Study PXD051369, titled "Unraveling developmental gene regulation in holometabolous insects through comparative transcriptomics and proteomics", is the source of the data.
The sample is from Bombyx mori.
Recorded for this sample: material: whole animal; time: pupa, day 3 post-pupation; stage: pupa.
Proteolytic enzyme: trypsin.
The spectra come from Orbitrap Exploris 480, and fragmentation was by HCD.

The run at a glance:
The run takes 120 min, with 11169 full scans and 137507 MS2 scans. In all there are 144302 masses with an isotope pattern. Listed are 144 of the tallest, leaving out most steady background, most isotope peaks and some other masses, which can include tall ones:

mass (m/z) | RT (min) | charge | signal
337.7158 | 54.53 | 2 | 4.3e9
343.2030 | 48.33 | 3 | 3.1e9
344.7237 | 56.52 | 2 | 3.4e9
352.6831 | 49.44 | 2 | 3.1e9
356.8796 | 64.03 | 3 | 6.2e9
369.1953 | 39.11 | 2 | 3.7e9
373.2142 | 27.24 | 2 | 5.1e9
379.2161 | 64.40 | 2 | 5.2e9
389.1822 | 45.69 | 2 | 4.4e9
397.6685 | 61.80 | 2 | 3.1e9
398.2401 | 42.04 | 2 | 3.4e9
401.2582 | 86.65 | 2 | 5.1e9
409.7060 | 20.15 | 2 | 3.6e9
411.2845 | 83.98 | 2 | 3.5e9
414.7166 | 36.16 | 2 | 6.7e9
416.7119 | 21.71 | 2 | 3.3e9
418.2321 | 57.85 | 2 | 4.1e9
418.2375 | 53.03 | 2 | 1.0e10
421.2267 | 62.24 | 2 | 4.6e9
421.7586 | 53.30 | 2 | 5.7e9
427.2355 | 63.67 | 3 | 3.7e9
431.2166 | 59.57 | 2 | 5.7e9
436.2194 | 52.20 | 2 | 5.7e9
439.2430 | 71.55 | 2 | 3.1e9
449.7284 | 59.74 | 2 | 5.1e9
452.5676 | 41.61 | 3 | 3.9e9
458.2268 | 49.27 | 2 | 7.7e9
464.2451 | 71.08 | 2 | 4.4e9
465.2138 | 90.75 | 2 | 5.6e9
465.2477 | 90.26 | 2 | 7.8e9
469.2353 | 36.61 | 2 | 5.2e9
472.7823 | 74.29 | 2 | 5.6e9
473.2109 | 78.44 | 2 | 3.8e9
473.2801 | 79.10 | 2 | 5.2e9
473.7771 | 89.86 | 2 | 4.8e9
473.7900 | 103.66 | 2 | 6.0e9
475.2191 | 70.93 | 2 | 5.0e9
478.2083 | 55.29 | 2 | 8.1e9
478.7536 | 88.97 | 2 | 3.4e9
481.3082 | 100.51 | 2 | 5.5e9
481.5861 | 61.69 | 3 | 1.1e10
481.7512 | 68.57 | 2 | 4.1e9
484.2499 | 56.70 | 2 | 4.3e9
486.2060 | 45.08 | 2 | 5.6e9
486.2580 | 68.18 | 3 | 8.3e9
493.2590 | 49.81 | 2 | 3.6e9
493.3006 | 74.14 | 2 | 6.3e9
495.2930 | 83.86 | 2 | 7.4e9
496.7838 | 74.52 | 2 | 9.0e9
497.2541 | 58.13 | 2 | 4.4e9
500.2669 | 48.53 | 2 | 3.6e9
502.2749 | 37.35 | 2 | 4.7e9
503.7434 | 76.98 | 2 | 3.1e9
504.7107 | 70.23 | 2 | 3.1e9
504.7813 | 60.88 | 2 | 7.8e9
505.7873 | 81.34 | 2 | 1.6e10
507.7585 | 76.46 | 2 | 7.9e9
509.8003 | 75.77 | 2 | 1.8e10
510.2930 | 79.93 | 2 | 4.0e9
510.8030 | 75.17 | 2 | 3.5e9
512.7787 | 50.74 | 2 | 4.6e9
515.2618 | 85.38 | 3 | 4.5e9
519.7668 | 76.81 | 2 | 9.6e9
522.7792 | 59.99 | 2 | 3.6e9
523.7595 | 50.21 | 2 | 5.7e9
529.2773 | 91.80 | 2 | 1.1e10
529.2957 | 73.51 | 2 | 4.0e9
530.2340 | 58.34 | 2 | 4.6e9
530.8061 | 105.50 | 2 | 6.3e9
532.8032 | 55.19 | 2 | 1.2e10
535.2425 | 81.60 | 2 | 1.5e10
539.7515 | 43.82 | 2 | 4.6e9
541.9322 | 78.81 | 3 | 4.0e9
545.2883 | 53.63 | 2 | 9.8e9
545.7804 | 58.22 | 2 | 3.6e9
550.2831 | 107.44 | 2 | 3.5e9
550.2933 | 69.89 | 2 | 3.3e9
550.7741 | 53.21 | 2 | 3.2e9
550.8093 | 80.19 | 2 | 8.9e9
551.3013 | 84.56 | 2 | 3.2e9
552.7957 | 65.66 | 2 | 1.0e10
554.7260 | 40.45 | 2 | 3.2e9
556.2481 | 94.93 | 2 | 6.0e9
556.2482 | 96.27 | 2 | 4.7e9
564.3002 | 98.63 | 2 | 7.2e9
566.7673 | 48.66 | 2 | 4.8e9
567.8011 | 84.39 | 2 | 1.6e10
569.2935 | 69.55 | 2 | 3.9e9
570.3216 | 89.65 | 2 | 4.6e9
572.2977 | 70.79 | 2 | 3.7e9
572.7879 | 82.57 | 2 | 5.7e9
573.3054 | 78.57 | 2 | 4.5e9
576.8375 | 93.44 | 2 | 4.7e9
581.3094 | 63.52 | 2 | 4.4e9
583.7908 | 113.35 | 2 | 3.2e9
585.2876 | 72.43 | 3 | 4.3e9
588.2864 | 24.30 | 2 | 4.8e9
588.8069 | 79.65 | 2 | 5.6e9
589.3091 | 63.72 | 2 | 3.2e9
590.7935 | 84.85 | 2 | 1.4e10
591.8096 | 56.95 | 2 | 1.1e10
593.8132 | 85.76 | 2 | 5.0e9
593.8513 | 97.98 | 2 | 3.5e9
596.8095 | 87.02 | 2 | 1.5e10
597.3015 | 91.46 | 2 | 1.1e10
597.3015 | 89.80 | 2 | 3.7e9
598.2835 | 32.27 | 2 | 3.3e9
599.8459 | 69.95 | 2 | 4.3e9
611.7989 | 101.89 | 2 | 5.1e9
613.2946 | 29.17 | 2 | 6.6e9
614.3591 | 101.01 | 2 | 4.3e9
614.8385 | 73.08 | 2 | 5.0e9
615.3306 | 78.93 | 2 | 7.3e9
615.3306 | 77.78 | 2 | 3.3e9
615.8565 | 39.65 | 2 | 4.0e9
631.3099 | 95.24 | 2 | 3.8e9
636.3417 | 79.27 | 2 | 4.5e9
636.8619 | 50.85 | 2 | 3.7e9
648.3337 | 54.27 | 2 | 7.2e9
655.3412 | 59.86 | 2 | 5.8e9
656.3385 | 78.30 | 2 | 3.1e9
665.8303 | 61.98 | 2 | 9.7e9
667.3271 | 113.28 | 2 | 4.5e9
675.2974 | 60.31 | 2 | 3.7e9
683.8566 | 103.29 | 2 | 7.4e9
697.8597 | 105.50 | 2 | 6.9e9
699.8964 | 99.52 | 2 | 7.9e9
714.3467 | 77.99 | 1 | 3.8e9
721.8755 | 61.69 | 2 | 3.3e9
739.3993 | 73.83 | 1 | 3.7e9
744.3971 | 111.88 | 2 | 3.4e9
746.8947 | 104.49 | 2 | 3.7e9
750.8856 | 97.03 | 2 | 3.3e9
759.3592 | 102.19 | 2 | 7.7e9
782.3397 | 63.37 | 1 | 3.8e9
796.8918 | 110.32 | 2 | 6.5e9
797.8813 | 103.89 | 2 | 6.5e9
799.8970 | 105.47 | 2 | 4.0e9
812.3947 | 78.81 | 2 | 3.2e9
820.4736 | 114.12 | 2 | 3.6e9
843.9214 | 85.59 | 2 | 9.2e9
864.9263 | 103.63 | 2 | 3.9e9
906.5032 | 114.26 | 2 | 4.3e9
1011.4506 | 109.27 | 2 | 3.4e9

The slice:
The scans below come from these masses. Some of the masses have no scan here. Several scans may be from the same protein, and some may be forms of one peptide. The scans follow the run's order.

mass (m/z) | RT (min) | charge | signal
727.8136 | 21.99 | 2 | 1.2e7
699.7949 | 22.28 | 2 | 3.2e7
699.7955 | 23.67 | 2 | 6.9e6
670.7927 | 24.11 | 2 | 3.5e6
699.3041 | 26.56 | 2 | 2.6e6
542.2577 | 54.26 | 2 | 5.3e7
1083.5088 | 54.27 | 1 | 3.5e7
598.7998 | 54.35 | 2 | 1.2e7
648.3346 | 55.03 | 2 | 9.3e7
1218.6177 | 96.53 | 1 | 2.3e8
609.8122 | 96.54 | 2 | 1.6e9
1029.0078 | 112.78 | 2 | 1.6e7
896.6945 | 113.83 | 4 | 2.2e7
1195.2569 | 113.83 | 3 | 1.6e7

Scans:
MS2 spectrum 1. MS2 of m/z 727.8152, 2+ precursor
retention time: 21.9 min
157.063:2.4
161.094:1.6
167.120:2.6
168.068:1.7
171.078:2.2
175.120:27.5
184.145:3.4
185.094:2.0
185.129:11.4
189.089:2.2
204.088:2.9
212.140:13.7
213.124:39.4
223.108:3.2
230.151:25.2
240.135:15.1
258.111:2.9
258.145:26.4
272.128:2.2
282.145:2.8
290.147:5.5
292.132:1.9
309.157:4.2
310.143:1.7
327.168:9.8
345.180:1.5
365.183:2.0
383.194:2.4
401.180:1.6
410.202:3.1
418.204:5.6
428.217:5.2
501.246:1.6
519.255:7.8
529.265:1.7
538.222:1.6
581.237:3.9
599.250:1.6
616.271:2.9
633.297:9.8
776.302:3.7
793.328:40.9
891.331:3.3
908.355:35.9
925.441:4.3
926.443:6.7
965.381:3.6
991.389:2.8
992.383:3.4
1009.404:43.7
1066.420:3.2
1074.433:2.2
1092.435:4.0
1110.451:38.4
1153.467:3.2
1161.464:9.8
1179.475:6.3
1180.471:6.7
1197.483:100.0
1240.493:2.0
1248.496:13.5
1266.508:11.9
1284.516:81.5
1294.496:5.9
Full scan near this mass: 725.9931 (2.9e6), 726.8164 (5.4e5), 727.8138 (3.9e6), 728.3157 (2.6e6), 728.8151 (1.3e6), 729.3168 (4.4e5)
Leading candidate: [+57.0215]-LSSTTDC[+57.0215]NTQDR, 0.80
Identified fragments: 175.120 y1 +R; 290.147 y2 +D; 418.204 y3 +Q; 519.255 y4 +T; 633.297 y5 +N; 793.328 y6 +C[+57.0215]; 908.355 y7 +D; 1009.404 y8 +T; 1110.451 y9 +T; 1197.483 y10 +S; 599.250 y10²⁺; 1284.516 y11 +S; 258.145 b2 +[+57.0215]-LS; 345.180 b3 +S; 401.180 y3-NH3; 501.246 y4-H2O; 616.271 y5-NH3; 776.302 y6-NH3; 891.331 y7-NH3; 991.389 y8-H2O; 992.383 y8-NH3; 1092.435 y9-H2O; 1179.475 y10-H2O; 1266.508 y11-H2O; 240.135 b2-H2O; 327.168 b3-H2O; 428.217 b4-H2O; 529.265 b5-H2O; 230.151 a2; 161.094 internal ST-CO; 171.078 internal ST-H2O; 189.089 internal ST; 1180.471 y10-H2O 13C

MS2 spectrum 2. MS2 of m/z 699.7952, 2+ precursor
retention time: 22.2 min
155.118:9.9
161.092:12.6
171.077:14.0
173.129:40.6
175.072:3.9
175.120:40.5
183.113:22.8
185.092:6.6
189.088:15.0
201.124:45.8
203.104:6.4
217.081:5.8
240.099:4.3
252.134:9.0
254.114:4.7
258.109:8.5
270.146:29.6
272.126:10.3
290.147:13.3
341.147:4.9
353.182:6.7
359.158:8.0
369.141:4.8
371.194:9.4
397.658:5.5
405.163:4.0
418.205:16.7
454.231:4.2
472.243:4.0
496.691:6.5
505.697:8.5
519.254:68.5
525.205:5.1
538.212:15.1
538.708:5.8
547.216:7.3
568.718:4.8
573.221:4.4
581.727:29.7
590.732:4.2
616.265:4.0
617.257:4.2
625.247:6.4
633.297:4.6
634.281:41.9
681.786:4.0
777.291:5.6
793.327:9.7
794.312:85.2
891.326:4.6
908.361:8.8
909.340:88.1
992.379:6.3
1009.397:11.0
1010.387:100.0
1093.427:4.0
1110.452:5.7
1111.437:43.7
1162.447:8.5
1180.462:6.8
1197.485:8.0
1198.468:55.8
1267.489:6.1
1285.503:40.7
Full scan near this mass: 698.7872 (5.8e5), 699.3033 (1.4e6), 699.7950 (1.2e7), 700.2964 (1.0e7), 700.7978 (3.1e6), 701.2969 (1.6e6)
Leading candidate: LSSTTDC[+57.0215]N[+0.9840]TQDR, 0.99
Identified fragments: 175.120 y1 +R; 290.147 y2 +D; 418.205 y3 +Q; 519.254 y4 +T; 634.281 y5 +N[+0.9840]; 794.312 y6 +C[+57.0215]; 397.658 y6²⁺; 909.340 y7 +D; 1010.387 y8 +T; 505.697 y8²⁺; 1111.437 y9 +T; 1198.468 y10 +S; 1285.503 y11 +S; 201.124 b2 +LS; 616.265 y5-H2O; 617.257 y5-NH3; 777.291 y6-NH3; 891.326 y7-H2O; 992.379 y8-H2O; 496.691 y8-H2O²⁺; 1093.427 y9-H2O; 547.216 y9-H2O²⁺; 1180.462 y10-H2O; 590.732 y10-H2O²⁺; 1267.489 y11-H2O; 183.113 b2-H2O; 270.146 b3-H2O; 371.194 b4-H2O; 472.243 b5-H2O; 173.129 a2; 161.092 internal ST-CO; 171.077 internal ST-H2O; 175.072 internal SS; 185.092 internal TT-H2O; 189.088 internal ST; 203.104 internal TT; 217.081 internal TD; 405.163 internal STTD

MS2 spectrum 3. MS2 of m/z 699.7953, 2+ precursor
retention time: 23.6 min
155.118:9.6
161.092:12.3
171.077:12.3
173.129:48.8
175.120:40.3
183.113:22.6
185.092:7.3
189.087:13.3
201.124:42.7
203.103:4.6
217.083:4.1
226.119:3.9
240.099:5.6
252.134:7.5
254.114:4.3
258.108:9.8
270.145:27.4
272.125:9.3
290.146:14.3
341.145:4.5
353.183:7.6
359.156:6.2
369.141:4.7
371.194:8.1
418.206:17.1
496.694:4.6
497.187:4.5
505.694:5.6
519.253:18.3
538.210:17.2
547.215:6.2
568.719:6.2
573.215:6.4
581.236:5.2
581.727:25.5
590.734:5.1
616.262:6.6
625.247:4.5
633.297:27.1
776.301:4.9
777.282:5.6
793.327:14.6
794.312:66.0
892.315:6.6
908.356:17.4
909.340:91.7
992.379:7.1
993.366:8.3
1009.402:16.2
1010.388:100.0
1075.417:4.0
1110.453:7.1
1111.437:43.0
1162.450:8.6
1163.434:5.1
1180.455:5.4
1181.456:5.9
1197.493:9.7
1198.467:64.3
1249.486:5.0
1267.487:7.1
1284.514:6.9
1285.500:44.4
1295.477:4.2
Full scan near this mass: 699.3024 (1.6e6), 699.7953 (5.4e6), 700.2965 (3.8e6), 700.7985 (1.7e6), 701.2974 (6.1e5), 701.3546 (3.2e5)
Same precursor as scan 2. Shared peaks include scan 2's y4, y6, y7, y8, y8²⁺, y9, y10 and y11.
Leading candidate: LSSTTDC[+57.0215]N[+0.9840]TQDR, 0.70
Identified fragments: 175.120 y1 +R; 290.146 y2 +D; 418.206 y3 +Q; 519.253 y4 +T; 794.312 y6 +C[+57.0215]N[+0.9840]; 909.340 y7 +D; 1010.388 y8 +T; 505.694 y8²⁺; 1111.437 y9 +T; 1198.467 y10 +S; 1285.500 y11 +S; 201.124 b2 +LS; 776.301 y6-H2O; 777.282 y6-NH3; 892.315 y7-NH3; 992.379 y8-H2O; 993.366 y8-NH3; 496.694 y8-H2O²⁺; 497.187 y8-NH3²⁺; 547.215 y9-H2O²⁺; 1180.455 y10-H2O; 590.734 y10-H2O²⁺; 1267.487 y11-H2O; 183.113 b2-H2O; 270.145 b3-H2O; 371.194 b4-H2O; 173.129 a2; 161.092 internal ST-CO; 171.077 internal ST-H2O; 185.092 internal TT-H2O; 189.087 internal ST; 203.103 internal TT; 217.083 internal TD; 1181.456 y10-H2O 13C

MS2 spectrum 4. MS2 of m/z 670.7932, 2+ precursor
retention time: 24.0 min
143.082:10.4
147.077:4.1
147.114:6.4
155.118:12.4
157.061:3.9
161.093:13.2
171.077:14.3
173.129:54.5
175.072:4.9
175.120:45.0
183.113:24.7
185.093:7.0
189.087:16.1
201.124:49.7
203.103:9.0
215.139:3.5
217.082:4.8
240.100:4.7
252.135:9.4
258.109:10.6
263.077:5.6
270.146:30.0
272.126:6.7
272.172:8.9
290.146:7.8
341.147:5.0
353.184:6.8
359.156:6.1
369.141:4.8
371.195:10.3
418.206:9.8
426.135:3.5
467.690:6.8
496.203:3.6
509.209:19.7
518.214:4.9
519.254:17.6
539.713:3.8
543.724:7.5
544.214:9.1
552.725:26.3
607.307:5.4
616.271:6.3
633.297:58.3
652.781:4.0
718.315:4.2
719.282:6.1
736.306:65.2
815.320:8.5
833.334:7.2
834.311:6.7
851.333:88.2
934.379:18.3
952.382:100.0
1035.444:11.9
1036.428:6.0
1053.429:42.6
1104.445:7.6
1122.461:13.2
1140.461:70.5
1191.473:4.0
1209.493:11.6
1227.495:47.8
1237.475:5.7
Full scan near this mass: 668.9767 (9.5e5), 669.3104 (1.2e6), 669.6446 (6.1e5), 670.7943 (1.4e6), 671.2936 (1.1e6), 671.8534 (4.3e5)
Compared with scan 2, the neutral mass is about 58.00 Da lighter. The peaks in common include scan 2's b2, y1, y2, y3 and y4. Moved by the same mass: scan 2's y6 to 736.306, y7 to 851.333, y8 to 952.382, y9 to 1053.429, y10 to 1140.461.
Leading candidate: LSSTTDCNTQDR, 0.99
Identified fragments: 175.120 y1 +R; 290.146 y2 +D; 418.206 y3 +Q; 519.254 y4 +T; 633.297 y5 +N; 736.306 y6 +C; 851.333 y7 +D; 952.382 y8 +T; 1053.429 y9 +T; 1140.461 y10 +S; 1227.495 y11 +S; 201.124 b2 +LS; 616.271 y5-NH3; 719.282 y6-NH3; 834.311 y7-NH3; 934.379 y8-H2O; 467.690 y8-H2O²⁺; 518.214 y9-H2O²⁺; 1122.461 y10-H2O; 1209.493 y11-H2O; 183.113 b2-H2O; 270.146 b3-H2O; 371.195 b4-H2O; 173.129 a2; 147.077 internal SS-CO; 157.061 internal SS-H2O; 161.093 internal ST-CO; 171.077 internal ST-H2O; 175.072 internal SS; 185.093 internal TT-H2O; 189.087 internal ST; 203.103 internal TT; 217.082 internal TD

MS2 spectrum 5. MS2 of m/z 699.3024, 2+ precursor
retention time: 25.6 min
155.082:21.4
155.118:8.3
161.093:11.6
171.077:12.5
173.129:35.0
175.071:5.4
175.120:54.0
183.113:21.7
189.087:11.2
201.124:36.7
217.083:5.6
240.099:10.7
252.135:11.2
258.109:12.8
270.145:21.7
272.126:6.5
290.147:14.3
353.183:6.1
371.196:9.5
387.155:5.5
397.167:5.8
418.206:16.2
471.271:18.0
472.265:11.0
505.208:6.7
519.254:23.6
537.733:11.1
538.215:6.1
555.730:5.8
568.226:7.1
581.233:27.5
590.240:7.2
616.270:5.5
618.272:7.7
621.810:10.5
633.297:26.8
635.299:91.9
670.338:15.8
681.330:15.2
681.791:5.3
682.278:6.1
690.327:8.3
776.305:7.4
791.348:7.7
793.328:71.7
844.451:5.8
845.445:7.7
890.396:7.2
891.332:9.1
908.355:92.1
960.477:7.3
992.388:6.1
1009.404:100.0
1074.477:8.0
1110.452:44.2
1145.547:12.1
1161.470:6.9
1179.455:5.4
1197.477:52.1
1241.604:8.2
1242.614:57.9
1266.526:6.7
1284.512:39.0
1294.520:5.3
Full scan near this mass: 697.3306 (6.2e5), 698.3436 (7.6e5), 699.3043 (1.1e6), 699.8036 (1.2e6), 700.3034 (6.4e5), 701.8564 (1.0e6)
Against scan 4, this peptide measures about 57.02 Da heavier. The peaks in common include that scan's b2, y1, y2, y3, y4 and y5. Moved by the same mass: that scan's y6 to 793.328, y7 to 908.355, y8 to 1009.404, y9 to 1110.452, y10 to 1197.477.
Leading candidate: LSSTTDC[+57.0215]NTQDR, 0.99
Identified fragments: 175.120 y1 +R; 290.147 y2 +D; 418.206 y3 +Q; 519.254 y4 +T; 633.297 y5 +N; 793.328 y6 +C[+57.0215]; 397.167 y6²⁺; 908.355 y7 +D; 1009.404 y8 +T; 505.208 y8²⁺; 1110.452 y9 +T; 555.730 y9²⁺; 1197.477 y10 +S; 1284.512 y11 +S; 201.124 b2 +LS; 616.270 y5-NH3; 776.305 y6-NH3; 891.332 y7-NH3; 590.240 y10-H2O²⁺; 183.113 b2-H2O; 270.145 b3-H2O; 371.196 b4-H2O; 173.129 a2; 161.093 internal ST-CO; 171.077 internal ST-H2O; 175.071 internal SS; 189.087 internal ST; 217.083 internal TD
Looks chimeric with: GPPGQDNMKPAQR [z=2] - 155.082 b2; 252.135 b3; 471.271 y4; 844.451 y7; 1241.604 y11

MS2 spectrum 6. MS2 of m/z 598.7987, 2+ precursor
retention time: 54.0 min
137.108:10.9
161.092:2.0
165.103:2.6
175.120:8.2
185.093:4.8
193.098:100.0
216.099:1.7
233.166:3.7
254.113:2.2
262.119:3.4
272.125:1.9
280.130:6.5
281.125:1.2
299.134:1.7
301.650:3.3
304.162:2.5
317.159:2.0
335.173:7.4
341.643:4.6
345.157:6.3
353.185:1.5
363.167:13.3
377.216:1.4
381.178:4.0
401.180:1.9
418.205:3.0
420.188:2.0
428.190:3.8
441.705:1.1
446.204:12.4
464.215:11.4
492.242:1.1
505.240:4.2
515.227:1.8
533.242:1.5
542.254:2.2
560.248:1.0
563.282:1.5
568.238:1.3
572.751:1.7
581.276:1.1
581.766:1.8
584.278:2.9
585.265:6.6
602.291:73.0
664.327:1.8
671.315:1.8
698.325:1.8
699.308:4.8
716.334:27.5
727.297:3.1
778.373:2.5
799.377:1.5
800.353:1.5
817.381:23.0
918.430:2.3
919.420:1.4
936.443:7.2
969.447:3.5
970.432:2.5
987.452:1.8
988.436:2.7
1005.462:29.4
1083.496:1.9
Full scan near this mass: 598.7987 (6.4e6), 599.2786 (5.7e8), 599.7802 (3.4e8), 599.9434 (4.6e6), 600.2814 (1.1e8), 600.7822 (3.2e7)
Leading candidate: IFGTNTADTTR, 0.99
Identified fragments: 175.120 y1 +R; 377.216 y3 +TT; 492.242 y4 +D; 563.282 y5 +A; 664.327 y6 +T; 778.373 y7 +N; 936.443 y9 +GT; 542.254 y10²⁺ +F; 381.178 y7-NH3²⁺; 918.430 y9-H2O; 919.420 y9-NH3; 1005.462 b10-NH3; 233.166 a2

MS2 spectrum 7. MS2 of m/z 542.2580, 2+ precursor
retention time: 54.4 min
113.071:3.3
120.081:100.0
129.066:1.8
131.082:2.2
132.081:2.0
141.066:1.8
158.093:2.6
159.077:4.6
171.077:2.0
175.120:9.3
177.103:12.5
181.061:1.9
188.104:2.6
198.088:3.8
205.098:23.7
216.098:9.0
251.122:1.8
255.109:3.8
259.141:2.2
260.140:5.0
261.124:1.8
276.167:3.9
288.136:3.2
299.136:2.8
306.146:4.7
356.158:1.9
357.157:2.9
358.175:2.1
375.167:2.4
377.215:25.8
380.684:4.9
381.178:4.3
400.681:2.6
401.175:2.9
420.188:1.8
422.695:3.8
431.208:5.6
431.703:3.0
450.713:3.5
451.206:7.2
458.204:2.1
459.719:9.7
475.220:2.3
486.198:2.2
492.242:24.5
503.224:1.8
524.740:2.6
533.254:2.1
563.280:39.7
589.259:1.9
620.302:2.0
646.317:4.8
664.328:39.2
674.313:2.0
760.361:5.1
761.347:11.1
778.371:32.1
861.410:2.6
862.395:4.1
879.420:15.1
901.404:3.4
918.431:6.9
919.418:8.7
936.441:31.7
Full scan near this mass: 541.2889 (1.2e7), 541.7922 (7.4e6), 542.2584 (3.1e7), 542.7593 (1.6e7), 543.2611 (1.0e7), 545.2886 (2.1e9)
Relative to scan 6, this peptide measures about 113.08 Da lighter. Shared peaks include scan 6's y1, y3, y4, y5, y6, y7 and y9.
Leading candidate: FGTNTADTTR, 0.99
Identified fragments: 175.120 y1 +R; 276.167 y2 +T; 377.215 y3 +T; 492.242 y4 +D; 563.280 y5 +A; 664.328 y6 +T; 778.371 y7 +N; 879.420 y8 +T; 936.441 y9 +G; 205.098 b2 +FG; 306.146 b3 +T; 420.188 b4 +N; 158.093 y1-NH3; 259.141 y2-NH3; 475.220 y4-NH3; 646.317 y6-H2O; 760.361 y7-H2O; 761.347 y7-NH3; 380.684 y7-H2O²⁺; 381.178 y7-NH3²⁺; 861.410 y8-H2O; 862.395 y8-NH3; 431.208 y8-H2O²⁺; 431.703 y8-NH3²⁺; 918.431 y9-H2O; 919.418 y9-NH3; 459.719 y9-H2O²⁺; 288.136 b3-H2O; 503.224 b5-H2O; 177.103 a2; 533.254 precursor-H2O²⁺; 131.082 internal GT-CO; 141.066 internal GT-H2O; 159.077 internal GT; 188.104 internal TN-CO; 198.088 internal TN-H2O; 216.098 internal TN; 120.081 imm(F)

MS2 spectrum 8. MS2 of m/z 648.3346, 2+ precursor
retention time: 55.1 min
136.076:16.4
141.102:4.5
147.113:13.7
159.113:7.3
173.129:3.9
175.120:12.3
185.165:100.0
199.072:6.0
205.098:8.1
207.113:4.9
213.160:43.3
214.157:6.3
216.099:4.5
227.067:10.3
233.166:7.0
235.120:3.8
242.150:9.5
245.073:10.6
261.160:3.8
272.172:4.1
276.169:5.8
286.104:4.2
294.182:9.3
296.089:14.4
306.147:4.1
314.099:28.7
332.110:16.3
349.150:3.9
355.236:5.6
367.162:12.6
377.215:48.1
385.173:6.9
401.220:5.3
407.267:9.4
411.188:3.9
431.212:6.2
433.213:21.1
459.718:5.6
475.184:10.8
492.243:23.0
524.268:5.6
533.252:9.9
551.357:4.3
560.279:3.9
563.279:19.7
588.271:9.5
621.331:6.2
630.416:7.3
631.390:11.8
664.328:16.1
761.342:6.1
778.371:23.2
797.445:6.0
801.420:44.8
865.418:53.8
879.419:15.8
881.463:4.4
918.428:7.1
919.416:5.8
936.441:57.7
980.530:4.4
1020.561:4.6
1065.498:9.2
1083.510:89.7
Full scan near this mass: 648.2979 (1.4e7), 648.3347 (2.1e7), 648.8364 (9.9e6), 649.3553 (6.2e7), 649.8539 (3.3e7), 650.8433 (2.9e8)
Compared with scan 6, this peptide measures about 99.07 Da heavier. Shared peaks include scan 6's y1, y3, y4, y5, y6, y7 and y9.
Leading candidate: VIFGTNTADTTR, 0.99
Identified fragments: 175.120 y1 +R; 276.169 y2 +T; 377.215 y3 +T; 492.243 y4 +D; 563.279 y5 +A; 664.328 y6 +T; 778.371 y7 +N; 879.419 y8 +T; 936.441 y9 +G; 1083.510 y10 +F; 213.160 b2 +VI; 761.342 y7-NH3; 431.212 y8-H2O²⁺; 918.428 y9-H2O; 919.416 y9-NH3; 459.718 y9-H2O²⁺; 1065.498 y10-H2O; 533.252 y10-H2O²⁺; 185.165 a2; 205.098 internal FG; 216.099 internal TN; 233.166 internal IF-CO; 261.160 internal IF; 306.147 internal FGT

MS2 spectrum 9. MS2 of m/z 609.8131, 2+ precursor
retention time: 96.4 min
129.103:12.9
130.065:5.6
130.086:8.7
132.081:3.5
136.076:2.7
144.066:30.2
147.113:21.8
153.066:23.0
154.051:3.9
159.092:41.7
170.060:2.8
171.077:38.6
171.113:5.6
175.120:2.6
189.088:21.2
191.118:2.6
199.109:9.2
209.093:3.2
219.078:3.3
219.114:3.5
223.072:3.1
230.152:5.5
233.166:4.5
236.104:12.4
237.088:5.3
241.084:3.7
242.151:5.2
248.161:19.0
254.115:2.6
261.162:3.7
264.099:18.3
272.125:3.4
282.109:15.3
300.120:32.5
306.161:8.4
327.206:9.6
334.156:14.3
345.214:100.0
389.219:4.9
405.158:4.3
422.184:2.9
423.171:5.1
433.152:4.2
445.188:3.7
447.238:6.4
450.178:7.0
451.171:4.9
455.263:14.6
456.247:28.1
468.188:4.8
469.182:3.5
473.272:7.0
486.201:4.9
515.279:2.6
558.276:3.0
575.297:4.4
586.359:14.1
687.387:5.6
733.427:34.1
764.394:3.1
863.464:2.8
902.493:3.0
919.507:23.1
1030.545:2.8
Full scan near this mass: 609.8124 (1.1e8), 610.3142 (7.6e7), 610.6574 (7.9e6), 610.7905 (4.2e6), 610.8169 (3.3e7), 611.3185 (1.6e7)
Leading candidate: [+42.0106]-EQWFLQPTK, 0.85
Identified fragments: 147.113 y1 +K; 248.161 y2 +T; 345.214 y3 +P; 473.272 y4 +Q; 586.359 y5 +L; 733.427 y6 +F; 919.507 y7 +W; 300.120 b2 +[+42.0106]-EQ; 486.201 b3 +W; 129.103 y1-H2O; 130.086 y1-NH3; 230.152 y2-H2O; 327.206 y3-H2O; 455.263 y4-H2O; 456.247 y4-NH3; 1030.545 y8-NH3; 515.279 y8-H2O²⁺; 282.109 b2-H2O; 468.188 b3-H2O; 144.066 a1; 272.125 a2; 171.113 internal PT-CO; 199.109 internal PT; 233.166 internal FL-CO; 242.151 internal LQ; 261.162 internal FL; 306.161 internal WF-CO; 334.156 internal WF; 389.219 internal FLQ; 447.238 internal WFL; 575.297 internal QWFL; 159.092 imm(W)

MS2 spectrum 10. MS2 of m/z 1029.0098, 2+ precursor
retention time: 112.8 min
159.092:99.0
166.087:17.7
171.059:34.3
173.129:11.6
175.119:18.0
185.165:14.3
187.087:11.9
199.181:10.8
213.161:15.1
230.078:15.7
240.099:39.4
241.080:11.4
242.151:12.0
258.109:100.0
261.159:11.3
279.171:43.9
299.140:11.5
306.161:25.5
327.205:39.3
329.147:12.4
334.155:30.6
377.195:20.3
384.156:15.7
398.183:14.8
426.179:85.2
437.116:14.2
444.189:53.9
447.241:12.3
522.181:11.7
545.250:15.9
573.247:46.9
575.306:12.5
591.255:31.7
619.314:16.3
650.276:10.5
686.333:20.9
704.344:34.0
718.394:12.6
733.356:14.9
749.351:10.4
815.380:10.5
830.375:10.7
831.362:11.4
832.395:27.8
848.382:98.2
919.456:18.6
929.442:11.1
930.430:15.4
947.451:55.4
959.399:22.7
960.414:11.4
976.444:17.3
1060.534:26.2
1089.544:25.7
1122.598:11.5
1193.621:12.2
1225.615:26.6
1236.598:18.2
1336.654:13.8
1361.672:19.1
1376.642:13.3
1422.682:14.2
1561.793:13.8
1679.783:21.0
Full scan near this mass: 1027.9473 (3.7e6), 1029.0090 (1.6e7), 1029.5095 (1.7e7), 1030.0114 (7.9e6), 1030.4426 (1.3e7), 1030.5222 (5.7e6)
Leading candidate: EQWFLQPTKYENDVLF, 0.99
Identified fragments: 166.087 y1 +F; 279.171 y2 +L; 1225.615 y10; 258.109 b2 +EQ; 444.189 b3 +W; 591.255 b4 +F; 704.344 b5 +L; 832.395 b6 +Q; 1679.783 b13; 261.159 y2-H2O; 1336.654 y11-NH3; 240.099 b2-H2O; 241.080 b2-NH3; 426.179 b3-H2O; 573.247 b4-H2O; 686.333 b5-H2O; 815.380 b6-NH3; 185.165 internal VL-CO; 213.161 internal VL; 230.078 internal ND; 242.151 internal LQ; 306.161 internal WF-CO; 327.205 internal PTK; 329.147 internal NDV; 334.155 internal WF; 447.241 internal WFL; 522.181 internal YEND; 619.314 internal PTKYE; 733.356 internal PTKYEN; 159.092 imm(W)

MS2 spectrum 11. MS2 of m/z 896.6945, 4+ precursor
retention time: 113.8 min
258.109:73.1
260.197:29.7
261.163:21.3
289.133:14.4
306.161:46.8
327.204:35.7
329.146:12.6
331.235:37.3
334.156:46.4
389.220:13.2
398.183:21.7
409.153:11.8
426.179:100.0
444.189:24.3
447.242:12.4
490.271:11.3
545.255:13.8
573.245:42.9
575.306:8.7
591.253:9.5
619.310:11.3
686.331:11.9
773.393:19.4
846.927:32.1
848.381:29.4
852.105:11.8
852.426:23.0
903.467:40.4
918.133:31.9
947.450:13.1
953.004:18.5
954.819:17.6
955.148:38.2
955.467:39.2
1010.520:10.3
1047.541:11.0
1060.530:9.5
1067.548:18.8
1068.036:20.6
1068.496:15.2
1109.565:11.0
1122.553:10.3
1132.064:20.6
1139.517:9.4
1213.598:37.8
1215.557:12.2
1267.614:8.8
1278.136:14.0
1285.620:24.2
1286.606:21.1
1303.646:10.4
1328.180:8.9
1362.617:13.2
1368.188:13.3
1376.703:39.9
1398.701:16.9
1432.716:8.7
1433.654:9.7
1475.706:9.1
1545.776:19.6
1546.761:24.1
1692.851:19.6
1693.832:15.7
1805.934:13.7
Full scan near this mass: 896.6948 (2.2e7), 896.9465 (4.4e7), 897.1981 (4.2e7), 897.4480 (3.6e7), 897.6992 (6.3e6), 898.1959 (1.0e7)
Relative to scan 10, the neutral mass is about 1526.74 Da heavier. Recurring here: that scan's b2, b3 and b4. Moved by the same mass: that scan's y1 to 1692.851 (y13 here), y2 to 1805.934 (y14 here).
Leading candidate: EQWFLQPTKYENDVLFFIYNREYNDALK, 0.99
Identified fragments: 260.197 y2 +LK; 331.235 y3 +A; 852.426 y7; 1122.553 y9 +NR; 1285.620 y10 +Y; 1398.701 y11 +I; 1545.776 y12 +F; 773.393 y12²⁺; 1692.851 y13 +F; 846.927 y13²⁺; 1805.934 y14 +L; 903.467 y14²⁺; 953.004 y15²⁺ +V; 1010.520 y16²⁺ +D; 1067.548 y17²⁺ +N; 1132.064 y18²⁺ +E; 1213.598 y19²⁺ +Y; 852.105 y20³⁺ +K; 1328.180 y21²⁺ +T; 1376.703 y22²⁺ +P; 918.133 y22³⁺; 1047.541 y25³⁺ +FLQ; 1109.565 y26³⁺ +W; 258.109 b2 +EQ; 444.189 b3 +W; 591.253 b4 +F; 1267.614 y10-H2O; 1368.188 y22-NH3²⁺; 426.179 b3-H2O; 573.245 b4-H2O; 686.331 b5-H2O; 1303.646 b10-H2O; 1432.716 b11-H2O; 1433.654 b11-NH3; 1546.761 b12-H2O; 261.163 internal FL; 306.161 internal WF-CO; 327.204 internal PTK; 329.146 internal NDV; 334.156 internal WF; 389.220 internal FLQ; 447.242 internal WFL; 490.271 internal PTKY; 575.306 internal QWFL; 619.310 internal PTKYE

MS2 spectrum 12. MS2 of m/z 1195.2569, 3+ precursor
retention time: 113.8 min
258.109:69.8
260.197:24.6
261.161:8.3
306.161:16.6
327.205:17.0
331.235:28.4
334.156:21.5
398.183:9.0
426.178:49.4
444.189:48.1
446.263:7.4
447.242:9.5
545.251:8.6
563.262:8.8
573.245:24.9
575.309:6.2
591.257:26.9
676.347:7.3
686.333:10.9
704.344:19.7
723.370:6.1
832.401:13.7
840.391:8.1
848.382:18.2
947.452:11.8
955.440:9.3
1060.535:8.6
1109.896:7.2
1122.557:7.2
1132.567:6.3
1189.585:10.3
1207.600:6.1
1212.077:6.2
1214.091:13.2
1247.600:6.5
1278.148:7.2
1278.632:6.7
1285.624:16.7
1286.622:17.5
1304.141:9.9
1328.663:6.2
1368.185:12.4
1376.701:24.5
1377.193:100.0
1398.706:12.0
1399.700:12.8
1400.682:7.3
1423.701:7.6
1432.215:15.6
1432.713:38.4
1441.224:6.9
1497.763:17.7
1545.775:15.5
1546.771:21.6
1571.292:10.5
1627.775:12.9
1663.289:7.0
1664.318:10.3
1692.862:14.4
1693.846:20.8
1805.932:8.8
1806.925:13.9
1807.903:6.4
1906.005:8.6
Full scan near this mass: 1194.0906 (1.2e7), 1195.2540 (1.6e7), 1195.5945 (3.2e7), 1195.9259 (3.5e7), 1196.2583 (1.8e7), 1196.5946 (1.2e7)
The same neutral mass as scan 11, in a different charge state and at about the same time. The peaks in common include scan 11's y2, y3, y9, y10, y11, y12, y14 and y22²⁺.
Leading candidate: EQWFLQPTKYENDVLFFIYNREYNDALK, 0.99
Identified fragments: 260.197 y2 +LK; 331.235 y3 +A; 446.263 y4 +D; 723.370 y6 +YN; 1122.557 y9 +NRE; 1285.624 y10 +Y; 1398.706 y11 +I; 1545.775 y12 +F; 1805.932 y14 +LF; 1376.701 y22²⁺; 258.109 b2 +EQ; 444.189 b3 +W; 591.257 b4 +F; 704.344 b5 +L; 832.401 b6 +Q; 840.391 b13²⁺; 1368.185 y22-NH3²⁺; 1432.215 y23-NH3²⁺; 426.178 b3-H2O; 573.245 b4-H2O; 686.333 b5-H2O; 563.262 a4; 676.347 a5; 1189.585 precursor-NH3³⁺; 261.161 internal FL; 306.161 internal WF-CO; 327.205 internal PTK; 334.156 internal WF; 447.242 internal WFL; 1286.622 y10 13C; 1399.700 y11 13C; 1432.713 y23-NH3²⁺ 13C; 1546.771 y12 13C; 1806.925 y14 13C

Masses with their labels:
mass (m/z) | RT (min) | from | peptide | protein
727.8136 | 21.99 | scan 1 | [+57.0215]-LSSTTDC[+57.0215]NTQDR (uncertain) | LP4 (or a close relative), if the peptide is right
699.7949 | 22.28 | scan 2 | LSSTTDC[+57.0215]N[+0.9840]TQDR | LP4 (or a close relative)
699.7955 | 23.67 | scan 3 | LSSTTDC[+57.0215]N[+0.9840]TQDR (uncertain) | LP4 (or a close relative), if the peptide is right
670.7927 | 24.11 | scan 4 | LSSTTDCNTQDR | LP4 (or a close relative)
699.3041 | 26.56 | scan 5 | LSSTTDC[+57.0215]NTQDR | LP4 (or a close relative)
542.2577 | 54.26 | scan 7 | FGTNTADTTR | LP4 (or a close relative)
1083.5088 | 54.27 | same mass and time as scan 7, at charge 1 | FGTNTADTTR | LP4 (or a close relative)
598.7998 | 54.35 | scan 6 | IFGTNTADTTR | LP4 (or a close relative)
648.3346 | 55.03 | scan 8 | VIFGTNTADTTR | LP4
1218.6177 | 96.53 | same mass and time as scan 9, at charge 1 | [+42.0106]-EQWFLQPTK | LP4 (or a close relative)
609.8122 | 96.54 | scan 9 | [+42.0106]-EQWFLQPTK | LP4 (or a close relative)
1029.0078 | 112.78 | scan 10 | EQWFLQPTKYENDVLF | LP4 (or a close relative)
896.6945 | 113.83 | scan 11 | EQWFLQPTKYENDVLFFIYNREYNDALK | LP4
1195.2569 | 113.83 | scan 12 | EQWFLQPTKYENDVLFFIYNREYNDALK | LP4

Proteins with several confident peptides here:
- Scans 2, 4, 5, 6, 7, 8, 9, 10, 11 and 12: 7 peptides of Low molecular mass lipoprotein 4 (LP4, Q00801). These scans cover residues 178-229 of its 263 residues. 5 of the peptides could also come from a close relative. Scans 1 and 3 may belong here too.